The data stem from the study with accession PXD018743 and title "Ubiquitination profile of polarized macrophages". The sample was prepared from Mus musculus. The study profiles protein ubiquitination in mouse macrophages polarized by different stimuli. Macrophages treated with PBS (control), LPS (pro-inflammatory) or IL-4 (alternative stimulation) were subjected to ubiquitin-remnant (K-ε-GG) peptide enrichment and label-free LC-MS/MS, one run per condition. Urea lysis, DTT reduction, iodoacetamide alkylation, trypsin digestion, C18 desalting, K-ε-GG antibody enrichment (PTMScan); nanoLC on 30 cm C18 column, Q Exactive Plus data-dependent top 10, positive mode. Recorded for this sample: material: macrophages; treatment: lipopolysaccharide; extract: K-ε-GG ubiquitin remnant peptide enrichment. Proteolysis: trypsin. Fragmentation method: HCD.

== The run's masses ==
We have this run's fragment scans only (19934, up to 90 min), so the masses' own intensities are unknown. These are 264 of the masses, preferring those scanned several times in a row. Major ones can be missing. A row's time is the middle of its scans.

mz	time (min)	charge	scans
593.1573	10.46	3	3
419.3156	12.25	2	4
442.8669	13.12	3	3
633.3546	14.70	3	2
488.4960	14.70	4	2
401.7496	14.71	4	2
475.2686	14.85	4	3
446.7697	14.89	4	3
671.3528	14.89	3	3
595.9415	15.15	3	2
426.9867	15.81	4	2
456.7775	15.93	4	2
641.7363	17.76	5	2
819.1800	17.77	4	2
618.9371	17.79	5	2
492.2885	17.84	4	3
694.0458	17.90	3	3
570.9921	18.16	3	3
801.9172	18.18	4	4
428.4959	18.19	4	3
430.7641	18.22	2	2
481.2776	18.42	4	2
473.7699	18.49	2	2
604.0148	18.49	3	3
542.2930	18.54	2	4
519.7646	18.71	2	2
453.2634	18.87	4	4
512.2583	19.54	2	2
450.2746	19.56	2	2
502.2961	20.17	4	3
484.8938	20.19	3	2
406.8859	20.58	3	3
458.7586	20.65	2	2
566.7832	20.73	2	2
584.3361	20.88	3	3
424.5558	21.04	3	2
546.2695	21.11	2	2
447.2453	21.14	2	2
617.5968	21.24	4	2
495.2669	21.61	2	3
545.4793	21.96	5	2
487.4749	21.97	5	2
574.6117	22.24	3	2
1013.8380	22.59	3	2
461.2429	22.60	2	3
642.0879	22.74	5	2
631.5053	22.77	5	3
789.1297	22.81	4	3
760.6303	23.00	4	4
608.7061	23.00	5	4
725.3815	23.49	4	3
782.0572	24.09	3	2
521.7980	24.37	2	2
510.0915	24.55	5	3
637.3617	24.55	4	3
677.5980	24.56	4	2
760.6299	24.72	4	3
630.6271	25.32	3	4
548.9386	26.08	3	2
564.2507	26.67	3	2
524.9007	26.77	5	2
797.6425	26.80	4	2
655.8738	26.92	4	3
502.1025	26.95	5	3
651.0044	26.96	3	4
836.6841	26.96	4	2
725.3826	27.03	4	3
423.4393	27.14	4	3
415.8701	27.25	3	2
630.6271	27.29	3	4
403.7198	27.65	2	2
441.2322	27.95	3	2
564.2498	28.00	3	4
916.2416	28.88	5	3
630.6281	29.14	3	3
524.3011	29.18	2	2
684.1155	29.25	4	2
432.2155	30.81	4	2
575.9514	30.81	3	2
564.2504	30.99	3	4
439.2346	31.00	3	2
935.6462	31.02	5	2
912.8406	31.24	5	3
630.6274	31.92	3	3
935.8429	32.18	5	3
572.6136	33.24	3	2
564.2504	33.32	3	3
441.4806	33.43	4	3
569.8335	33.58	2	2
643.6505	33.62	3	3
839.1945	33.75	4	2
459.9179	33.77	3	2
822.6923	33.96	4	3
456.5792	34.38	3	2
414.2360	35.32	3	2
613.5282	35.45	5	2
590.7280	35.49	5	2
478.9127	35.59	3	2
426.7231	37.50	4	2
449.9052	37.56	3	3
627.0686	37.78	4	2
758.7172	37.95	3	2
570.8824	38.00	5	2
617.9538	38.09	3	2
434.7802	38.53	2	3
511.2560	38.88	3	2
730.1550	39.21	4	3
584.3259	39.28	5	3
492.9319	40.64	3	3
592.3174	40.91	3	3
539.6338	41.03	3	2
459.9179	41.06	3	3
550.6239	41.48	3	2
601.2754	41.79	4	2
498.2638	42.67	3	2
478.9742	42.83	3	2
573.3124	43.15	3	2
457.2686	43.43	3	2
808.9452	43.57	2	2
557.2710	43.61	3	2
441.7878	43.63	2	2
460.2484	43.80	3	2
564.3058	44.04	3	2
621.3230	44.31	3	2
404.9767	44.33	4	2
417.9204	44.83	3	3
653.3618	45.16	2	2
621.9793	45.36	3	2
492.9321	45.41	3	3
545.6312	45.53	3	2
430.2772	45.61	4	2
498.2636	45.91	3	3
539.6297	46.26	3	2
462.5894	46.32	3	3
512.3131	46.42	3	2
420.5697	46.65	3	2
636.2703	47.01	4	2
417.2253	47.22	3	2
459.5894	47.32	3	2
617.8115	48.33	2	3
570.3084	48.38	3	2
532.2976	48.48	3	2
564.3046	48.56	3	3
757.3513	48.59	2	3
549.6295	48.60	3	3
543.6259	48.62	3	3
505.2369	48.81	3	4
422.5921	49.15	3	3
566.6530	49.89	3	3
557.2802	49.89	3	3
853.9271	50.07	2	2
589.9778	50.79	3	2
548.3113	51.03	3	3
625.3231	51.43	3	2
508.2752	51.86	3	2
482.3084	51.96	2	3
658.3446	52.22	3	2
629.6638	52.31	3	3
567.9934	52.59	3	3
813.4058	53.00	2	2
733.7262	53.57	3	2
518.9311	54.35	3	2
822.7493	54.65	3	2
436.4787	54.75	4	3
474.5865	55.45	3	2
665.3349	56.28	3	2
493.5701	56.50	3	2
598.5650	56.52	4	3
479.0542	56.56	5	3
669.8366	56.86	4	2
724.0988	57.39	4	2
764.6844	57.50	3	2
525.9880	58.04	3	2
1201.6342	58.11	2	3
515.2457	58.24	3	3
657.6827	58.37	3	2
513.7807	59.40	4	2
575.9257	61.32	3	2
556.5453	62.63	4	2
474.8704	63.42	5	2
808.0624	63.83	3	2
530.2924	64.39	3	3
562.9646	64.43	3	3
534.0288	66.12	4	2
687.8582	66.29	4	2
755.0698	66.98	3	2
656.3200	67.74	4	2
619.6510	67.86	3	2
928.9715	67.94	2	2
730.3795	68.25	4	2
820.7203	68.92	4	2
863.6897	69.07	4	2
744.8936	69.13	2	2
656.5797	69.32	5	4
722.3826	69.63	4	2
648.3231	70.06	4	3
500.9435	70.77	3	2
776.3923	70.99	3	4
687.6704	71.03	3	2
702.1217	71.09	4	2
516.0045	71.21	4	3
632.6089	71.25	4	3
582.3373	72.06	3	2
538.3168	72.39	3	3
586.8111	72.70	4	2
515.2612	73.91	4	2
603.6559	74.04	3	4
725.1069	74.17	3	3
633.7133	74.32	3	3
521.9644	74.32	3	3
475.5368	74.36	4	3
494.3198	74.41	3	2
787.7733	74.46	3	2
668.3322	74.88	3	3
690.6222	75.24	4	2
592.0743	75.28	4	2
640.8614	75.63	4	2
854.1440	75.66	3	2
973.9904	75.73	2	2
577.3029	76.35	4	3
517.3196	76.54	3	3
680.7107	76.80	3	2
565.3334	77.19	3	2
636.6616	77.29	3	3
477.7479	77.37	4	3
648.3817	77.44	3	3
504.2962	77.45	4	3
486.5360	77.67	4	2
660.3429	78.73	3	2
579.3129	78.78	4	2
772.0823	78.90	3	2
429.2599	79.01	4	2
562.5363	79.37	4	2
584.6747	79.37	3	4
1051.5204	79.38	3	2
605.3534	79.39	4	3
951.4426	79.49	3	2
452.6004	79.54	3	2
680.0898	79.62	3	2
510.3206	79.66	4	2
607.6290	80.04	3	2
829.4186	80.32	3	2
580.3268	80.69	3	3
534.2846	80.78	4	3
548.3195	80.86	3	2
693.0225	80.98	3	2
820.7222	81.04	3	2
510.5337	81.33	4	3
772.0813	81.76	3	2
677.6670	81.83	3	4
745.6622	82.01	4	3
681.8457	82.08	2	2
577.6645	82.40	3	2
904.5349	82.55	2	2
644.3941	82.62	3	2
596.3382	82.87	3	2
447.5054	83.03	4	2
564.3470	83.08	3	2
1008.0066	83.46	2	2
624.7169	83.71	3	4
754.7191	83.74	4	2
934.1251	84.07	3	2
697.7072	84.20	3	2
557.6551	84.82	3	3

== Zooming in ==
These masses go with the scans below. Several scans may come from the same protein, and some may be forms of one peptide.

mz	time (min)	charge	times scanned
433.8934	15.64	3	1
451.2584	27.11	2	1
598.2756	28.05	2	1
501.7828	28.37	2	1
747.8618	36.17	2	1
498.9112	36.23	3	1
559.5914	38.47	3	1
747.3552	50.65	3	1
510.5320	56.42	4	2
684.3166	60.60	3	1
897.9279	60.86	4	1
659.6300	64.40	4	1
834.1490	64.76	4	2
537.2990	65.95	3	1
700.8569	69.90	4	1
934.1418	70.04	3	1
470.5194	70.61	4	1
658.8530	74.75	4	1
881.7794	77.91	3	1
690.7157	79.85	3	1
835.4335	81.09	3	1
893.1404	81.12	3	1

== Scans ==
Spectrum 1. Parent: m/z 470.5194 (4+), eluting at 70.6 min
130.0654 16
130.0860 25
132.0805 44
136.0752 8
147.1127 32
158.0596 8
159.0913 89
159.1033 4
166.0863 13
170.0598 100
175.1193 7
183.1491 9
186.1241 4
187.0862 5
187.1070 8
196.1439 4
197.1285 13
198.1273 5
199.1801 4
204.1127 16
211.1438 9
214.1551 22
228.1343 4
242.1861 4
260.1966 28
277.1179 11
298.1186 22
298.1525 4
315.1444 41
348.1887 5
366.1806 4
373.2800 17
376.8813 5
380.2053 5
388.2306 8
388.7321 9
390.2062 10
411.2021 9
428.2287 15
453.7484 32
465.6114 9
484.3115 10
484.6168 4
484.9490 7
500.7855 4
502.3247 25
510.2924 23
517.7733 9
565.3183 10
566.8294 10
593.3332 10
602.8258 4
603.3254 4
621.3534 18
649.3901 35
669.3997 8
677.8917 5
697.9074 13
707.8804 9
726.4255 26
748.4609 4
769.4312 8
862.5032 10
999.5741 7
Explained peaks:
  147.1127 y1 +K
  260.1966 y2 +L
  373.2800 y3 +I
  502.3247 y4 +E
  649.3901 y5 +F
  748.4609 y6 +V
  862.5032 y7 +N
  621.3534 y9^2 +K[+114.0429]H
  677.8917 y10^2 +I
  726.4255 y11^2 +P
  484.6168 y11^3
  315.1444 b2 +WQ
  428.2287 b3 +I
  130.0860 y1-NH3
  242.1861 y2-H2O
  484.3115 y4-H2O
  298.1186 b2-NH3
  411.2021 b3-NH3
  183.1491 int(IP-CO)
  211.1438 int(IP)
  277.1179 int(FE)
  380.2053 int(K[+114.0429]H)
  159.0913 immonium W
  484.9490 y11^3 13C
Leading candidate: WQIPIK[+114.0429]HNVFEILK
Reliability: very strong, 99%
Runners-up: -
Source protein: Protein mono-ADP-ribosyltransferase PARP9 (Parp9, Q8CAS9)

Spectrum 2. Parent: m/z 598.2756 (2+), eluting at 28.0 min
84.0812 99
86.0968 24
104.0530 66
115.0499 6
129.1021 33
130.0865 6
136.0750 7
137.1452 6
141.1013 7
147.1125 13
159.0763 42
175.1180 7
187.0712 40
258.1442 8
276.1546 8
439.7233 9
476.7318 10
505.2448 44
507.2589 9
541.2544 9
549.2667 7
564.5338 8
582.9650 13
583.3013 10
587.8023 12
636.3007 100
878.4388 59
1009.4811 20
Explained peaks:
  147.1125 y1 +K
  276.1546 y2 +E
  549.2667 y4 +C[+57.0215]L
  636.3007 y5 +S
  878.4388 y6 +K[+114.0429]
  439.7233 y6^2
  1009.4811 y7 +M
  505.2448 y7^2
  187.0712 b2 +DA
  129.1021 y1-H2O
  130.0865 y1-NH3
  258.1442 y2-H2O
  159.0763 a2
  84.0812 immonium K-NH3
  86.0968 immonium L/I
  104.0530 immonium M
Leading candidate: DAMK[+114.0429]SC[+57.0215]LEK
Reliability: very strong, 99%
Runners-up: -
Source protein: Protein mono-ADP-ribosyltransferase PARP9 (Parp9, Q8CAS9)

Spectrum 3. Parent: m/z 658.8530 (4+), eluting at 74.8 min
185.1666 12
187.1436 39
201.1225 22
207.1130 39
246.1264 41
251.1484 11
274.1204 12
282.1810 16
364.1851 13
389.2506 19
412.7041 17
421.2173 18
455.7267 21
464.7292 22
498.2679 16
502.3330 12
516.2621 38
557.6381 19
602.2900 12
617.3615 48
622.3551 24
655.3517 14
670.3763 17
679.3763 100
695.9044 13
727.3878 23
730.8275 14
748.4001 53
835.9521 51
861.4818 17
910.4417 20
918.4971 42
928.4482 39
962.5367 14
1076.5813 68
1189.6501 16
Explained peaks:
  389.2506 y2 +K[+114.0429]K
  502.3330 y3 +L
  617.3615 y4 +D
  748.4001 y5 +M
  861.4818 y6 +L
  918.4971 y7 +G
  1076.5813 y9 +GT
  1189.6501 y10 +L
  679.3763 y12^2 +PA
  274.1204 b2 +C[+57.0215]L
  727.3878 b6
  421.2173 b7^2 +N
  928.4482 b8 +S
  464.7292 b8^2
  670.3763 y12-H2O^2
  412.7041 b7-NH3^2
  910.4417 b8-H2O
  455.7267 b8-H2O^2
  246.1264 a2
  201.1225 int(SI)
  282.1810 int(PAL)
  602.2900 int(MDLK[+114.0429])
Leading candidate: C[+57.0215]LKPDINSISFPALGTGLMDLK[+114.0429]K
Reliability: very strong, 99%
Runners-up: -
Source protein: Protein mono-ADP-ribosyltransferase PARP9 (Parp9, Q8CAS9)

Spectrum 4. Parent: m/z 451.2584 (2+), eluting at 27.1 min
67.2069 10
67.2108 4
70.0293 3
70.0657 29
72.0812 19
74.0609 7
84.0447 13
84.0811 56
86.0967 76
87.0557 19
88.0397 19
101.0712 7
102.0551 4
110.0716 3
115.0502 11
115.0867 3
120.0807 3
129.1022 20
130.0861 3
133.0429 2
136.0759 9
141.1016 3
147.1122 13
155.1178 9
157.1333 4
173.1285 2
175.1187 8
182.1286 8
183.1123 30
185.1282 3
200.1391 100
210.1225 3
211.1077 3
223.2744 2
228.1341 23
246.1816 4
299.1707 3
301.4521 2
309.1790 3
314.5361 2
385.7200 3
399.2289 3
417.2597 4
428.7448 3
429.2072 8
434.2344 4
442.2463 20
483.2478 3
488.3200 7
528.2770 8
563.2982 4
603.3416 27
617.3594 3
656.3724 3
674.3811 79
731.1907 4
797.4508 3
Explained peaks:
  147.1122 y1 +K
  246.1816 y2 +V
  488.3200 y3 +K[+114.0429]
  603.3416 y4 +D
  674.3811 y5 +A
  228.1341 b2 +NL
  299.1707 b3 +A
  129.1022 y1-H2O
  130.0861 y1-NH3
  656.3724 y5-H2O
  385.7200 y6-NH3^2
  210.1225 b2-H2O
  211.1077 b2-NH3
  87.0557 a1
  200.1391 a2
  442.2463 parent-H2O^2
  157.1333 int(LA-CO)
  185.1282 int(LA)
  429.2072 int(ADK[+114.0429])
  528.2770 int(ADK[+114.0429]V)
  72.0812 immonium V
  84.0811 immonium K-NH3
  86.0967 immonium L/I
  88.0397 immonium D
Leading candidate: NLADK[+114.0429]VK
Reliability: very strong, 99%
Runners-up: -
Source protein: Protein mono-ADP-ribosyltransferase PARP9 (Parp9, Q8CAS9)

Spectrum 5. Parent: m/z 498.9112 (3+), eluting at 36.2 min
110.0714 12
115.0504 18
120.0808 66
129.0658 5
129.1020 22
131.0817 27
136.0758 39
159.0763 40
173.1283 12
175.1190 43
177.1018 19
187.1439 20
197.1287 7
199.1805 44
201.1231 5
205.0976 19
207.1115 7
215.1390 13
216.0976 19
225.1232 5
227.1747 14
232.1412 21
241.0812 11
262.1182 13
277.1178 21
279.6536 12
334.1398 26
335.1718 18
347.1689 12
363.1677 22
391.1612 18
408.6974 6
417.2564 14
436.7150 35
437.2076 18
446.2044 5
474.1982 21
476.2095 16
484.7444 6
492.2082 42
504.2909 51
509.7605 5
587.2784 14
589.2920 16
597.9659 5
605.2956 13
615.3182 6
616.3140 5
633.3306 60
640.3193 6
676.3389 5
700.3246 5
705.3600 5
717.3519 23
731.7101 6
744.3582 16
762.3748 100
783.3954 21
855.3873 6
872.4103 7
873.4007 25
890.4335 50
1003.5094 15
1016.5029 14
Explained peaks:
  175.1190 y1 +R
  417.2564 y2 +K[+114.0429]
  504.2909 y3 +S
  633.3306 y4 +E
  762.3748 y5 +E
  890.4335 y6 +Q
  1003.5094 y7 +I
  640.3193 y9^2 +FE
  159.0763 b2 +TG
  216.0976 b3 +G
  363.1677 b4 +F
  492.2082 b5 +E
  605.2956 b6 +I
  615.3182 y4-H2O
  744.3582 y5-H2O
  873.4007 y6-NH3
  436.7150 y6-H2O^2
  437.2076 y6-NH3^2
  474.1982 b5-H2O
  587.2784 b6-H2O
  131.0817 a2
  335.1718 a4
  115.0504 int(GG)
  177.1018 int(GF-CO)
  205.0976 int(GF)
  262.1182 int(GGF)
  277.1178 int(FE)
  334.1398 int(GFE)
  391.1612 int(GGFE)
  120.0808 immonium F
Leading candidate: TGGFEIQEESK[+114.0429]R
Reliability: very strong, 99%
Runners-up: -
Source protein: Protein mono-ADP-ribosyltransferase PARP9 (Parp9, Q8CAS9)

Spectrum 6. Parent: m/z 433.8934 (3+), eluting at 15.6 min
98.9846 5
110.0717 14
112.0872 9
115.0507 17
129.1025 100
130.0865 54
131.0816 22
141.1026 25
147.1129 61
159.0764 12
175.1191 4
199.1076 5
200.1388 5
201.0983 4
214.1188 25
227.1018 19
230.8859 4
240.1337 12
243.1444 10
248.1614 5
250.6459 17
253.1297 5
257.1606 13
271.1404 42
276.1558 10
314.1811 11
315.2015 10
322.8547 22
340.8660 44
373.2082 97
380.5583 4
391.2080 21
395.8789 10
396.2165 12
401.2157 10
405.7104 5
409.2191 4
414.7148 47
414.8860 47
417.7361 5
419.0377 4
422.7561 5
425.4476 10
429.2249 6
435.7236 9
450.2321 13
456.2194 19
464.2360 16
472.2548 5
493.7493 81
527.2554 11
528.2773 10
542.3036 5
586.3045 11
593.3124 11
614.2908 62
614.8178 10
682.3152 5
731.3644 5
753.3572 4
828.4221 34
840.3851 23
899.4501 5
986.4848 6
Explained peaks:
  147.1129 y1 +K
  276.1558 y2 +E
  373.2082 y3 +P
  731.3644 y6 +SRD
  828.4221 y7 +P
  414.7148 y7^2
  899.4501 y8 +A
  450.2321 y8^2
  986.4848 y9 +S
  493.7493 y9^2
  614.8178 y10^2 +K[+114.0429]
  314.1811 b2 +AK[+114.0429]
  401.2157 b3 +S
  472.2548 b4 +A
  464.2360 b8^2
  129.1025 y1-H2O
  130.0865 y1-NH3
  405.7104 y7-H2O^2
  456.2194 int(PSRD)
  682.3152 int(PSRDPE)
  112.0872 immonium R-NH3
Leading candidate: AK[+114.0429]SAPSRDPEK
Reliability: very strong, 99%
Runners-up: -
Source protein: E3 ubiquitin-protein ligase MARCHF7 (Marchf7, Q9WV66)

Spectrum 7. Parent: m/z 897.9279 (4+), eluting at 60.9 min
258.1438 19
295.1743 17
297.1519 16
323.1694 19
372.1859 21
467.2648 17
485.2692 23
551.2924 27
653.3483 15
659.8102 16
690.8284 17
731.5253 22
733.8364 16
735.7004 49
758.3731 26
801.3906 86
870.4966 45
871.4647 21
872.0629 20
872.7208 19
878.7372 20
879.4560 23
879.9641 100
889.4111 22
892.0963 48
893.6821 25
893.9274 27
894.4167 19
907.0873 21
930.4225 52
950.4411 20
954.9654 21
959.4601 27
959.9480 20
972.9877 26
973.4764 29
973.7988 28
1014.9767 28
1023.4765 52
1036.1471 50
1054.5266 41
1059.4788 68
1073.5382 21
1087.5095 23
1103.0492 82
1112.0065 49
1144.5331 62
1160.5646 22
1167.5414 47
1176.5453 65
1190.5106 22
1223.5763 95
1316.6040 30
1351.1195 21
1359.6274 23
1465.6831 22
Explained peaks:
  551.2924 y4
  801.3906 y6 +SY
  930.4225 y7 +E
  1059.4788 y8 +E
  1190.5106 y9 +M
  659.8102 y10^2 +K
  959.4601 y14^2
  1023.4765 y15^2 +Q
  1087.5095 y16^2 +Q
  1144.5331 y17^2 +N
  1223.5763 y19^2 +GT
  1359.6274 y22^2 +SGQ
  973.4764 y24^3 +SL
  258.1438 b2 +EK
  372.1859 b3 +N
  485.2692 b4 +L
  758.3731 b6 +WS
  871.4647 b7 +L
  950.4411 y14-H2O^2
  1014.9767 y15-NH3^2
  1351.1195 y22-NH3^2
  467.2648 b4-H2O
  653.3483 b5-H2O
  893.6821 parent-NH3^4
  893.9274 parent-NH3^4 13C
Leading candidate: EKNLWSLSGQGTNQQEK[+114.0429]LDKMEESYTFQR
Reliability: moderate, 75%
Runners-up: EKNLWSLSGQGTNQQEKLDK[+114.0429]MEESYTFQR [very weak, 25%]
Source protein: Protein mono-ADP-ribosyltransferase PARP9 (Parp9, Q8CAS9)

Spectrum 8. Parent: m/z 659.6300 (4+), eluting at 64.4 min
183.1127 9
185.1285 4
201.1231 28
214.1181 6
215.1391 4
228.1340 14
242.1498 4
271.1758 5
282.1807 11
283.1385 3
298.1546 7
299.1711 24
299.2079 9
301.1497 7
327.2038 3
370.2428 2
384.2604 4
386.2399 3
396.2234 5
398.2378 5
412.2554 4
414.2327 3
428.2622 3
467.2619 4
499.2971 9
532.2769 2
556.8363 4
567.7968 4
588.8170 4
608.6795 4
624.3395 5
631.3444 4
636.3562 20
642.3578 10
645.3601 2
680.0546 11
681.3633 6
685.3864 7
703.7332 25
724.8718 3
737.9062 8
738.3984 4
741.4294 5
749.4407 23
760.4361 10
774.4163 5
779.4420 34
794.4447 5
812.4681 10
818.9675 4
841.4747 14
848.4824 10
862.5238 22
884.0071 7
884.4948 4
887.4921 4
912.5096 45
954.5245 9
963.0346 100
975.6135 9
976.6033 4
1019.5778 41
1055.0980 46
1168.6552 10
Explained peaks:
  428.2622 y4
  499.2971 y5 +A
  636.3562 y6 +H
  749.4407 y7 +I
  862.5238 y8 +I
  975.6135 y9 +L
  556.8363 y10^2 +H
  685.3864 y12^2 +PC[+57.0215]
  848.4824 y15^2 +GRL
  884.0071 y16^2 +A
  912.5096 y17^2 +G
  608.6795 y17^3
  963.0346 y18^2 +T
  642.3578 y18^3
  1019.5778 y19^2 +I
  680.0546 y19^3
  1055.0980 y20^2 +A
  703.7332 y20^3
  741.4294 y21^3 +I
  760.4361 y22^3 +G
  1168.6552 y23^2 +G
  779.4420 y23^3
  812.4681 y24^3 +V
  841.4747 y25^3 +S
  201.1231 b2 +IS
  414.2327 b5 +VGG
  887.4921 b18^2
  954.5245 y18-NH3^2
  183.1127 b2-H2O
  282.1807 b3-H2O
  396.2234 b5-H2O
  386.2399 a5
  185.1285 int(IA)
  214.1181 int(VGG)
  215.1391 int(IT)
  228.1340 int(GGI)
  242.1498 int(GIA)
  299.1711 int(GGIA)
  301.1497 int(SVGG)
  327.2038 int(VGGI)
Leading candidate: ISVGGIAITGAGRLPC[+57.0215]HLIIHAVGPR
Reliability: very strong, 99%
Runners-up: -
Source protein: Protein mono-ADP-ribosyltransferase PARP9 (Parp9, Q8CAS9)

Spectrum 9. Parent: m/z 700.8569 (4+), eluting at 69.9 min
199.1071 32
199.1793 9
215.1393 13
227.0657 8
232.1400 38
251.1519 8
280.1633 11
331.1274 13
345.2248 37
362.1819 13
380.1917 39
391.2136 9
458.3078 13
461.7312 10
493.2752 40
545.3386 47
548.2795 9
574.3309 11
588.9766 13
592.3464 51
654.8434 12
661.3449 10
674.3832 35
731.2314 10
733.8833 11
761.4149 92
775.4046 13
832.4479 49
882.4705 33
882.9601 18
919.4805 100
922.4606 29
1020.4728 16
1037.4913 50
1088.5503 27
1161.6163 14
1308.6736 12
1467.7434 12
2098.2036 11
Explained peaks:
  232.1400 y2 +GR
  345.2248 y3 +L
  458.3078 y4 +I
  545.3386 y5 +S
  674.3832 y6 +E
  761.4149 y7 +S
  832.4479 y8 +A
  919.4805 y9 +S
  1161.6163 y10 +K[+114.0429]
  1308.6736 y11 +F
  654.8434 y11^2
  733.8833 y13^2 +AS
  882.4705 y16^2 +PTV
  380.1917 b3 +EIH
  493.2752 b4 +L
  592.3464 b5 +V
  922.4606 b8 +SNE
  461.7312 b8^2
  1037.4913 b9 +D
  362.1819 b3-H2O
  574.3309 b5-H2O
  775.4046 b7-H2O
  1020.4728 b9-NH3
  215.1393 a2
  199.1071 int(PT)
  251.1519 int(IH)
  548.2795 int(ASFK[+114.0429])
Leading candidate: EIHLVSNEDPTVASFK[+114.0429]SASESILGR
Reliability: very strong, 99%
Runners-up: -
Source protein: Protein mono-ADP-ribosyltransferase PARP9 (Parp9, Q8CAS9)

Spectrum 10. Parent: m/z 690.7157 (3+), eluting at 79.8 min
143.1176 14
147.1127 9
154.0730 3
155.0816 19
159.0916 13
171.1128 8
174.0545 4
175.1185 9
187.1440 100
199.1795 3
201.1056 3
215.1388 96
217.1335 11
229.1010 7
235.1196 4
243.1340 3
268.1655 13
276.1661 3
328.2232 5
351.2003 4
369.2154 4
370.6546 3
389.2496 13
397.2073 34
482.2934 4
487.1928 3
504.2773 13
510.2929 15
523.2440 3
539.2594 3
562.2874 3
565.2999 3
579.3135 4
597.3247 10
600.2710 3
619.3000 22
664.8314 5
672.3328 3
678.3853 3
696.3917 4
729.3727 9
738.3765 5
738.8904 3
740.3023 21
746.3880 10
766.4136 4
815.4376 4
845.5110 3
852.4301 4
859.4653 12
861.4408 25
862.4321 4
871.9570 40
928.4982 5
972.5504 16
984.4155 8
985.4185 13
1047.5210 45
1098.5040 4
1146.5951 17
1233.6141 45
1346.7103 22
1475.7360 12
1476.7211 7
Explained peaks:
  175.1185 y1 +R
  276.1661 y2 +T
  389.2496 y3 +L
  504.2773 y4 +D
  619.3000 y5 +D
  861.4408 y6 +K[+114.0429]
  1047.5210 y7 +W
  1146.5951 y8 +V
  1233.6141 y9 +S
  1346.7103 y10 +L
  1475.7360 y11 +E
  738.3765 y11^2
  871.9570 y14^2 +PGI
  928.4982 y15^2 +I
  215.1388 b2 +TL
  328.2232 b3 +I
  482.2934 b5 +PG
  729.3727 y11-H2O^2
  187.1440 a2
  143.1176 int(GI-CO)
  155.0816 int(PG)
  171.1128 int(GI)
  243.1340 int(IE)
  268.1655 int(IPG)
  397.2073 int(PGIE)
  510.2929 int(PGIEL)
  597.3247 int(PGIELS)
  159.0916 immonium W
Leading candidate: TLIPGIELSVWK[+114.0429]DDLTR
Reliability: very strong, 99%
Runners-up: -
Source protein: Protein mono-ADP-ribosyltransferase PARP9 (Parp9, Q8CAS9)

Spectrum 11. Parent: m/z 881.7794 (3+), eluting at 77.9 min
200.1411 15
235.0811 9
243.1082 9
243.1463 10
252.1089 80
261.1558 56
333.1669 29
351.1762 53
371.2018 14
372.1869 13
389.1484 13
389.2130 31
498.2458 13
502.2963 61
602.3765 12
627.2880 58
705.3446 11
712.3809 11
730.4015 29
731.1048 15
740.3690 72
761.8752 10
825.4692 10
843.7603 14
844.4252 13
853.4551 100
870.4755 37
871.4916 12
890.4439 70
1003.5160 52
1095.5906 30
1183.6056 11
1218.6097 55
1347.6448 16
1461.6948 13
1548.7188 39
Explained peaks:
  261.1558 y2 +NK
  389.2130 y3 +Q
  502.2963 y4 +L
  730.4015 y6 +EV
  890.4439 y7 +C[+57.0215]
  1003.5160 y8 +L
  1218.6097 y10 +SQ
  1347.6448 y11 +E
  1461.6948 y12 +N
  1548.7188 y13 +S
  252.1089 b2 +HN
  351.1762 b3 +V
  498.2458 b4 +F
  627.2880 b5 +E
  740.3690 b6 +I
  853.4551 b7 +L
  1095.5906 b8 +K[+114.0429]
  243.1463 y2-H2O
  371.2018 y3-H2O
  372.1869 y3-NH3
  235.0811 b2-NH3
  333.1669 b3-H2O
  243.1082 int(QN)
  389.1484 int(C[+57.0215]EV)
Leading candidate: HNVFEILK[+114.0429]SNESQLC[+57.0215]EVLQNK
Reliability: very strong, 99%
Runners-up: -
Source protein: Protein mono-ADP-ribosyltransferase PARP9 (Parp9, Q8CAS9)

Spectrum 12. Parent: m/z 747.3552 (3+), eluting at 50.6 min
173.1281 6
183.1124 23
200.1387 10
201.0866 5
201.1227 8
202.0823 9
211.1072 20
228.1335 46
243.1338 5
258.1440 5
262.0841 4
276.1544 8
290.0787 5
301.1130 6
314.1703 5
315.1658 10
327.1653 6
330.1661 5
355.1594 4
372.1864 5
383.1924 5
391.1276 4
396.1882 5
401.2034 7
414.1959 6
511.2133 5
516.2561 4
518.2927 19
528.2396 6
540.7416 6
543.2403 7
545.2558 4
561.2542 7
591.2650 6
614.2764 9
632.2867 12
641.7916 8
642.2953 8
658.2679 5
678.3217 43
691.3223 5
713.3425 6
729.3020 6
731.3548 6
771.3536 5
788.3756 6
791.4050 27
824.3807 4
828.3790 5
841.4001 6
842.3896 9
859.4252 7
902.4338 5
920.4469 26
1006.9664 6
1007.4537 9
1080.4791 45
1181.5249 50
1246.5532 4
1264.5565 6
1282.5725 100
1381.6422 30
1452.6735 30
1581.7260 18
Explained peaks:
  276.1544 y2 +EK
  518.2927 y3 +K[+114.0429]
  678.3217 y4 +C[+57.0215]
  791.4050 y5 +L
  920.4469 y6 +E
  1080.4791 y7 +C[+57.0215]
  540.7416 y7^2
  1181.5249 y8 +T
  591.2650 y8^2
  1282.5725 y9 +T
  641.7916 y9^2
  1381.6422 y10 +V
  691.3223 y10^2
  1452.6735 y11 +A
  1581.7260 y12 +E
  1006.9664 y17^2
  228.1335 b2 +IN
  315.1658 b3 +S
  372.1864 b4 +G
  788.3756 b8
  258.1440 y2-H2O
  902.4338 y6-H2O
  1264.5565 y9-H2O
  211.1072 b2-NH3
  355.1594 b4-NH3
  528.2396 b6-H2O
  771.3536 b8-NH3
  841.4001 b9-H2O
  842.3896 b9-NH3
  200.1387 a2
  173.1281 int(SL-CO)
  183.1124 int(SL-H2O)
  201.0866 int(EA)
  201.1227 int(SL)
  202.0823 int(NS)
  243.1338 int(LE)
  262.0841 int(TC[+57.0215])
  290.0787 int(C[+57.0215]E)
  314.1703 int(LEA)
  330.1661 int(SLE)
  391.1276 int(TC[+57.0215]E)
  401.2034 int(SLEA)
  516.2561 int(LC[+57.0215]K[+114.0429])
  642.2953 y9^2 13C
Leading candidate: INSGSSLEAVTTC[+57.0215]ELC[+57.0215]K[+114.0429]EK
Reliability: very strong, 99%
Runners-up: -
Source protein: E3 ubiquitin-protein ligase MARCHF7 (Marchf7, Q9WV66)

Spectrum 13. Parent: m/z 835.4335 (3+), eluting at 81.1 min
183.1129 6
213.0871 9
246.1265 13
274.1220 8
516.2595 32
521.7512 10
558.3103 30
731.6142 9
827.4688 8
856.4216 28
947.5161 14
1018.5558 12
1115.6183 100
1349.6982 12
Explained peaks:
  947.5161 y9
  1018.5558 y10 +A
  1115.6183 y11 +P
  558.3103 y11^2
  1349.6982 y13 +SF
  274.1220 b2 +C[+57.0215]L
  516.2595 b3 +K[+114.0429]
  521.7512 b8^2
  246.1265 a2
  213.0871 int(PD)
Leading candidate: C[+57.0215]LK[+114.0429]PDINSISFPALGTGLMDLK
Reliability: strong, 90%
Runners-up: -
Source protein: Protein mono-ADP-ribosyltransferase PARP9 (Parp9, Q8CAS9)

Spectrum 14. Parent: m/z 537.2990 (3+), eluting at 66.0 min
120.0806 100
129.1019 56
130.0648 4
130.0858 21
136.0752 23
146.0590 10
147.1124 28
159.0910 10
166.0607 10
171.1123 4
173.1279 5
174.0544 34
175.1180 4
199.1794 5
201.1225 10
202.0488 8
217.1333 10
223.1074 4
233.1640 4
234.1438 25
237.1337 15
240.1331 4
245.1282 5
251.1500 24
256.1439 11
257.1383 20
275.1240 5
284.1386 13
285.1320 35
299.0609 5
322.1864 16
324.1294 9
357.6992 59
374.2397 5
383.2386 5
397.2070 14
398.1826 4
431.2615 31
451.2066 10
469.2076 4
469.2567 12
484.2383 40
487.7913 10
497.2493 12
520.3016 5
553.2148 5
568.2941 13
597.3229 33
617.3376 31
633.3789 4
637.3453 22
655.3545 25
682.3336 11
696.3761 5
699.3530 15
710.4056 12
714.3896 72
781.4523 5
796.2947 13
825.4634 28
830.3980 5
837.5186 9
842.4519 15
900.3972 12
Explained peaks:
  147.1124 y1 +K
  374.2397 y4 +GVA
  431.2615 y5 +G
  617.3376 y6 +W
  714.3896 y7 +P
  357.6992 y7^2
  842.4519 y9 +GA
  251.1500 b2 +IH
  322.1864 b3 +A
  469.2567 b4 +F
  655.3545 b6 +VS
  825.4634 b8 +LG
  129.1019 y1-H2O
  130.0858 y1-NH3
  201.1225 y2-NH3
  637.3453 b6-H2O
  171.1123 int(LG)
  256.1439 int(PW-CO)
  284.1386 int(PW)
  398.1826 int(PWGG)
  497.2493 int(PWGGV)
  120.0806 immonium F
  159.0910 immonium W
Leading candidate: IHAFVSLGAPWGGVAK
Reliability: very strong, 99%
Runners-up: -
Source protein: Lysosomal phospholipase A and acyltransferase (Pla2g15, Q8VEB4)

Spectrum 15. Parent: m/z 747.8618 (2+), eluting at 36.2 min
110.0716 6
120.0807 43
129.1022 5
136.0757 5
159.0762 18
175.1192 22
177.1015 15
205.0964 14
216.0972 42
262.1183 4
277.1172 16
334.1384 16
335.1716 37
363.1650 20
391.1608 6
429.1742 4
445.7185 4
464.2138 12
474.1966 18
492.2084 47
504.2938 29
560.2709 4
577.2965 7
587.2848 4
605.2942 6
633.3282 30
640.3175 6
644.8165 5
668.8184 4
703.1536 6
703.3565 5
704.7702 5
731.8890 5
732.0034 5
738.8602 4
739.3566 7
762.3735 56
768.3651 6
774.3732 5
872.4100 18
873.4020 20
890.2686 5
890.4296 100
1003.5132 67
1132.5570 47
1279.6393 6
Same neutral mass as scan 5, in a different charge state and at about the same time. Recurring here: scan 5's b6, y1, y3, y4, y5, y6, y7 and y9^2.
Explained peaks:
  175.1192 y1 +R
  504.2938 y3 +SK[+114.0429]
  633.3282 y4 +E
  762.3735 y5 +E
  890.4296 y6 +Q
  445.7185 y6^2
  1003.5132 y7 +I
  1132.5570 y8 +E
  1279.6393 y9 +F
  640.3175 y9^2
  159.0762 b2 +TG
  216.0972 b3 +G
  363.1650 b4 +F
  492.2084 b5 +E
  605.2942 b6 +I
  872.4100 y6-H2O
  873.4020 y6-NH3
  474.1966 b5-H2O
  587.2848 b6-H2O
  335.1716 a4
  464.2138 a5
  577.2965 a6
  738.8602 parent-H2O^2
  739.3566 parent-NH3^2
  177.1015 int(GF-CO)
  205.0964 int(GF)
  262.1183 int(GGF)
  277.1172 int(FE)
  334.1384 int(GFE)
  391.1608 int(GGFE)
  120.0807 immonium F
Leading candidate: TGGFEIQEESK[+114.0429]R
Reliability: very strong, 99%
Runners-up: -
Source protein: Protein mono-ADP-ribosyltransferase PARP9 (Parp9, Q8CAS9)

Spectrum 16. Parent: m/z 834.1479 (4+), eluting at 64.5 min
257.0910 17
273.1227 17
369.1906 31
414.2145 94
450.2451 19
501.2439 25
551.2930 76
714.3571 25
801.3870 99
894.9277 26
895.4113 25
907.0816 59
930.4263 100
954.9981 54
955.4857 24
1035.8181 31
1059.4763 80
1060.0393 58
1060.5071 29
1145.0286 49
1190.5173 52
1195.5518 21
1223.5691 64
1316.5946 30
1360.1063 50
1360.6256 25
Explained peaks:
  450.2451 y3 +FQR
  551.2930 y4 +T
  714.3571 y5 +Y
  801.3870 y6 +S
  930.4263 y7 +E
  1059.4763 y8 +E
  1190.5173 y9 +M
  894.9277 y13^2
  1223.5691 y19^2
  414.2145 b3 +NLW
  501.2439 b4 +S
Leading candidate: NLWSLSGQGTNQQEKLDK[+114.0429]MEESYTFQR isolated at M+2
Reliability: weak, 60%
Runners-up: NLWSLSGQGTNQQEK[+114.0429]LDKMEESYTFQR isolated at M+2 [very weak, 20%]
Source protein: Protein mono-ADP-ribosyltransferase PARP9 (Parp9, Q8CAS9)

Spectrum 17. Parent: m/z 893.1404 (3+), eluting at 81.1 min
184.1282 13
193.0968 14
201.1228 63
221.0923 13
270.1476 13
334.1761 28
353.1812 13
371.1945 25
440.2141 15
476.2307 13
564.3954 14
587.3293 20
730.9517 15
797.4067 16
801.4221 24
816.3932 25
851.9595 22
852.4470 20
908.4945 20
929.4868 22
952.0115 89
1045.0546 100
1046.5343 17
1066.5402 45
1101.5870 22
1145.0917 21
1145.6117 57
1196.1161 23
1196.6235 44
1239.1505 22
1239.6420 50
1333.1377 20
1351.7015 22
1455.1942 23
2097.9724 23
Explained peaks:
  587.3293 y5
  816.3932 y7 +ND
  929.4868 y8 +L
  1066.5402 y9 +H
  1351.7015 y12 +TAL
  801.4221 y14^2 +HL
  851.9595 y15^2 +T
  908.4945 y16^2 +L
  952.0115 y17^2 +S
  1045.0546 y18^2 +W
  1101.5870 y19^2 +L
  1145.0917 y20^2 +S
  1239.1505 y22^2 +ST
  201.1228 b2 +SL
  476.2307 b5 +STS
  270.1476 b3-H2O
  371.1945 b4-H2O
  1239.6420 y22^2 13C
Leading candidate: SLSTSLWSLTHLTALHLNDNNLAR
Reliability: very strong, 99%
Runners-up: -
Source protein: CCR4-NOT transcription complex subunit 6-like (Cnot6l, Q8VEG6)

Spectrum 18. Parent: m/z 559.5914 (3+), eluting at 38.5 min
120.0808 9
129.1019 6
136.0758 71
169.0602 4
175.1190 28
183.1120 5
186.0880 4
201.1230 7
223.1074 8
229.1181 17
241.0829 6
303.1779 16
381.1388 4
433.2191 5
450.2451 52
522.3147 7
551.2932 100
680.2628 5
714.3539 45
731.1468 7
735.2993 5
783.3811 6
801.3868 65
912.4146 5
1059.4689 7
Explained peaks:
  175.1190 y1 +R
  303.1779 y2 +Q
  450.2451 y3 +F
  551.2932 y4 +T
  714.3539 y5 +Y
  801.3868 y6 +S
  1059.4689 y8 +EE
  229.1181 b2 +LD
  433.2191 y3-NH3
  783.3811 y6-H2O
  912.4146 y7-H2O
  201.1230 a2
  120.0808 immonium F
  136.0758 immonium Y
Leading candidate: LDK[+114.0429]M[+15.9949]EESYTFQR
Reliability: very strong, 99%
Runners-up: -
Source protein: Protein mono-ADP-ribosyltransferase PARP9 (Parp9, Q8CAS9)

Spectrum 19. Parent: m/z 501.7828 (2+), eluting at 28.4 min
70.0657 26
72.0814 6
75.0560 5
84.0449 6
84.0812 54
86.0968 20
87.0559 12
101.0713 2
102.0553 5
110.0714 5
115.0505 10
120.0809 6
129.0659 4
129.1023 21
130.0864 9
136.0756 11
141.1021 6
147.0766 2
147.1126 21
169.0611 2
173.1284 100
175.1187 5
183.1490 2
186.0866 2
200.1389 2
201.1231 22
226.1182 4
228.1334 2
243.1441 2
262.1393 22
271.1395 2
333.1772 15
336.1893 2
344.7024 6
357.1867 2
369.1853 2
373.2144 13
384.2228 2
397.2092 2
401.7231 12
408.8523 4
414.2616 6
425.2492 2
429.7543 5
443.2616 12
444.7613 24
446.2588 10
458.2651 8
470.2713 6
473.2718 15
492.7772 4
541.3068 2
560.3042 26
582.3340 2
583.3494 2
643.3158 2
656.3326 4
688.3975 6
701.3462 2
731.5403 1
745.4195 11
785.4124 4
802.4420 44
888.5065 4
Explained peaks:
  147.1126 y1 +K
  262.1393 y2 +D
  333.1772 y3 +A
  446.2588 y4 +L
  560.3042 y5 +N
  802.4420 y6 +K[+114.0429]
  401.7231 y6^2
  458.2651 y7^2 +L
  201.1231 b2 +SL
  443.2616 b3 +K[+114.0429]
  129.1023 y1-H2O
  130.0864 y1-NH3
  785.4124 y6-NH3
  425.2492 b3-H2O
  173.1284 a2
  492.7772 parent-H2O^2
  200.1389 int(NL-CO)
  228.1334 int(NL)
  357.1867 int(K[+114.0429]N)
  470.2713 int(LK[+114.0429]N)
  541.3068 int(K[+114.0429]NLA)
  84.0812 immonium K-NH3
  86.0968 immonium L/I
  87.0559 immonium N
Leading candidate: SLK[+114.0429]NLADK
Reliability: very strong, 99%
Runners-up: -
Source protein: Protein mono-ADP-ribosyltransferase PARP9 (Parp9, Q8CAS9)

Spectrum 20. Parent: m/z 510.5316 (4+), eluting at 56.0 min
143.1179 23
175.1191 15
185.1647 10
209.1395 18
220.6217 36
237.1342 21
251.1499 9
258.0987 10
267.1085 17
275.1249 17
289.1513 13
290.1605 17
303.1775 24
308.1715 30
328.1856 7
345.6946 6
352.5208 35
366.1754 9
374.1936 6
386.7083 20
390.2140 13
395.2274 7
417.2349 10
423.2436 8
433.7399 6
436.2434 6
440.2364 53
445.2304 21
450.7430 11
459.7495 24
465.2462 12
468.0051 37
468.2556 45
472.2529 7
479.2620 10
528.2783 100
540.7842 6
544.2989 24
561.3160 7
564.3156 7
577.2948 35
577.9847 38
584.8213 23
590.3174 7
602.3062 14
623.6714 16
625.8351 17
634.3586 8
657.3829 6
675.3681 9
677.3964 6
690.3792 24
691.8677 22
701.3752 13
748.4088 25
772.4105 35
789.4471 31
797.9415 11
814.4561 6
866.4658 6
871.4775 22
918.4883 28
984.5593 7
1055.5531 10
Explained peaks:
  175.1191 y1 +R
  303.1775 y2 +Q
  440.2364 y3 +H
  220.6217 y3^2
  577.2948 y4 +H
  289.1513 y4^2
  690.3792 y5 +L
  345.6946 y5^2
  789.4471 y6 +V
  395.2274 y6^2
  918.4883 y7 +E
  459.7495 y7^2
  1055.5531 y8 +H
  528.2783 y8^2
  352.5208 y8^3
  584.8213 y9^2 +I
  390.2140 y9^3
  634.3586 y10^2 +V
  691.8677 y11^2 +D
  748.4088 y12^2 +L
  797.9415 y13^2 +V
  866.4658 y14^2 +H
  577.9847 y14^3
  433.7399 y14^4
  623.6714 y15^3 +H
  468.0051 y15^4
  308.1715 b3 +AVH
  445.2304 b4 +H
  544.2989 b5 +V
  657.3829 b6 +L
  772.4105 b7 +D
  386.7083 b7^2
  871.4775 b8 +V
  436.2434 b8^2
  984.5593 b9 +I
  561.3160 b10^2 +H
  625.8351 b11^2 +E
  675.3681 b12^2 +V
  450.7430 y7-H2O^2
  290.1605 b3-H2O
  143.1179 a2
  417.2349 a4
  209.1395 int(VH-CO)
  237.1342 int(VH)
  251.1499 int(IH)
  267.1085 int(HE)
  275.1249 int(HH)
  328.1856 int(VLD)
  366.1754 int(HEV)
  374.1936 int(VHH)
  465.2462 int(HVLD)
  479.2620 int(VIHE)
  468.2556 y15^4 13C
Leading candidate: AVHHVLDVIHEVLHHQR
Reliability: very strong, 99%
Runners-up: -
Source protein: Triple functional domain protein (Trio, Q0KL02)

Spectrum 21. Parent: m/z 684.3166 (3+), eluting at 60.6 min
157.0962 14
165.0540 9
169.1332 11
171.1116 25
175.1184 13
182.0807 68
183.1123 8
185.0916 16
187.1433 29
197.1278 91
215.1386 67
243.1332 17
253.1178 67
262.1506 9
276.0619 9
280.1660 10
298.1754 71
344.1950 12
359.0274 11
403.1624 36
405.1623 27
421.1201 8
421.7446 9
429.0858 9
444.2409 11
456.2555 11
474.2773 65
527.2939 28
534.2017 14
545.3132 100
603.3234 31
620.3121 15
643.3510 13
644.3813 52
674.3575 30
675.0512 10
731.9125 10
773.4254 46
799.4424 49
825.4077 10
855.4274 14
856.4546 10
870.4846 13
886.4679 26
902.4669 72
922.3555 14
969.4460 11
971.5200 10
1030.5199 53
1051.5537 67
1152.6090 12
Explained peaks:
  175.1184 y1 +R
  474.2773 y3 +GK[+114.0429]
  545.3132 y4 +A
  644.3813 y5 +V
  773.4254 y6 +E
  902.4669 y7 +E
  1030.5199 y8 +Q
  243.1332 b2 +IE
  403.1624 b3 +C[+57.0215]
  534.2017 b4 +M
  215.1386 a2
  405.1623 int(C[+57.0215]ML)
  421.1201 int(EC[+57.0215]M)
Leading candidate: IEC[+57.0215]MLC[+57.0215]DVQEEVAGK[+114.0429]R
Reliability: very strong, 99%
Runners-up: -
Source protein: Protein mono-ADP-ribosyltransferase PARP9 (Parp9, Q8CAS9)

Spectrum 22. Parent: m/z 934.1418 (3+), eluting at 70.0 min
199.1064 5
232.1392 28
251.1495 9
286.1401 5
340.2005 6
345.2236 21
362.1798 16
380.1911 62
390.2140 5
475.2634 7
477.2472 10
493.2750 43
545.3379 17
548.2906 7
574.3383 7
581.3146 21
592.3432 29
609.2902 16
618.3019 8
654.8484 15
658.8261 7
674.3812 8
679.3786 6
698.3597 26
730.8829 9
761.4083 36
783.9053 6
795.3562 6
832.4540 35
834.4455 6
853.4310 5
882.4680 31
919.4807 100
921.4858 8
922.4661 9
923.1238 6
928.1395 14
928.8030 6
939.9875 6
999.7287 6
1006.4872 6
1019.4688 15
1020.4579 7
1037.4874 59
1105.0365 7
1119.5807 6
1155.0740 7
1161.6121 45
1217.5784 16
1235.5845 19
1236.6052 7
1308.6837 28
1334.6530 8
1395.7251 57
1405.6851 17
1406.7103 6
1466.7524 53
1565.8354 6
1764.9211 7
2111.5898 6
The same neutral mass as scan 9, in a different charge state and at about the same time. The peaks in common include scan 9's y6, y7, y8, y9, y10, y11, y11^2 and y16^2.
Explained peaks:
  232.1392 y2 +GR
  345.2236 y3 +L
  545.3379 y5 +SI
  674.3812 y6 +E
  761.4083 y7 +S
  832.4540 y8 +A
  919.4807 y9 +S
  1161.6121 y10 +K[+114.0429]
  581.3146 y10^2
  1308.6837 y11 +F
  654.8484 y11^2
  1395.7251 y12 +S
  698.3597 y12^2
  1466.7524 y13 +A
  1565.8354 y14 +V
  882.4680 y16^2 +PT
  939.9875 y17^2 +D
  1105.0365 y20^2 +SNE
  853.4310 y23^3 +HLV
  380.1911 b3 +EIH
  493.2750 b4 +L
  592.3432 b5 +V
  679.3786 b6 +S
  922.4661 b8 +NE
  1037.4874 b9 +D
  1235.5845 b11 +PT
  618.3019 b11^2
  1334.6530 b12 +V
  1405.6851 b13 +A
  362.1798 b3-H2O
  475.2634 b4-H2O
  574.3383 b5-H2O
  1019.4688 b9-H2O
  1020.4579 b9-NH3
  1217.5784 b11-H2O
  609.2902 b11-H2O^2
  658.8261 b12-H2O^2
  928.1395 parent-H2O^3
  199.1064 int(PT)
  251.1495 int(IH)
  390.2140 int(FK[+114.0429])
  477.2472 int(SFK[+114.0429])
Leading candidate: EIHLVSNEDPTVASFK[+114.0429]SASESILGR
Reliability: very strong, 99%
Runners-up: -
Source protein: Protein mono-ADP-ribosyltransferase PARP9 (Parp9, Q8CAS9)

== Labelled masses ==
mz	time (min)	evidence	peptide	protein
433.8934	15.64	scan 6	AK[+114.0429]SAPSRDPEK	Marchf7
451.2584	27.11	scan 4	NLADK[+114.0429]VK	Parp9
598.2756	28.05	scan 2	DAMK[+114.0429]SC[+57.0215]LEK	Parp9
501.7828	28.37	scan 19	SLK[+114.0429]NLADK	Parp9
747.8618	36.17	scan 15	TGGFEIQEESK[+114.0429]R	Parp9
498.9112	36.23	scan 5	TGGFEIQEESK[+114.0429]R	Parp9
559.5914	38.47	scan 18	LDK[+114.0429]M[+15.9949]EESYTFQR	Parp9
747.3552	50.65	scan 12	INSGSSLEAVTTC[+57.0215]ELC[+57.0215]K[+114.0429]EK	Marchf7
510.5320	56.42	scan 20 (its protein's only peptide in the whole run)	AVHHVLDVIHEVLHHQR	Trio (rests on one peptide)
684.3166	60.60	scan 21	IEC[+57.0215]MLC[+57.0215]DVQEEVAGK[+114.0429]R	Parp9
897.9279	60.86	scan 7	EKNLWSLSGQGTNQQEK[+114.0429]LDKMEESYTFQR (site uncertain)	Parp9
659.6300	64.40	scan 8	ISVGGIAITGAGRLPC[+57.0215]HLIIHAVGPR	Parp9
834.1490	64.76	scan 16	NLWSLSGQGTNQQEKLDK[+114.0429]MEESYTFQR isolated at M+2 (site uncertain)	Parp9
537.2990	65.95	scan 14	IHAFVSLGAPWGGVAK	Pla2g15
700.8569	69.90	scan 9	EIHLVSNEDPTVASFK[+114.0429]SASESILGR	Parp9
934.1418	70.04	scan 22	EIHLVSNEDPTVASFK[+114.0429]SASESILGR	Parp9
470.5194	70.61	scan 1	WQIPIK[+114.0429]HNVFEILK	Parp9
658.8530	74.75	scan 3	C[+57.0215]LKPDINSISFPALGTGLMDLK[+114.0429]K	Parp9
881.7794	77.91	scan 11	HNVFEILK[+114.0429]SNESQLC[+57.0215]EVLQNK	Parp9
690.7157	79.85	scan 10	TLIPGIELSVWK[+114.0429]DDLTR	Parp9
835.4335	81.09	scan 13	C[+57.0215]LK[+114.0429]PDINSISFPALGTGLMDLK	Parp9
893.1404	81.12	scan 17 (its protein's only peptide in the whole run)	SLSTSLWSLTHLTALHLNDNNLAR	Cnot6l (rests on one peptide)

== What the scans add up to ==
- Scans 1, 2, 3, 4, 5, 7, 8, 9, 10, 11, 13, 15, 16, 18, 19, 21 and 22: 15 peptides of Protein mono-ADP-ribosyltransferase PARP9 (Parp9, Q8CAS9). These scans cover residues 63-89, 115-131, 158-169, 177-202, 276-300, 413-444, 608-652 and 748-757 of its 866 residues.
- Scans 6 and 12: 2 peptides of E3 ubiquitin-protein ligase MARCHF7 (Marchf7, Q9WV66). These scans cover residues 522-532 and 594-612 of its 693 residues.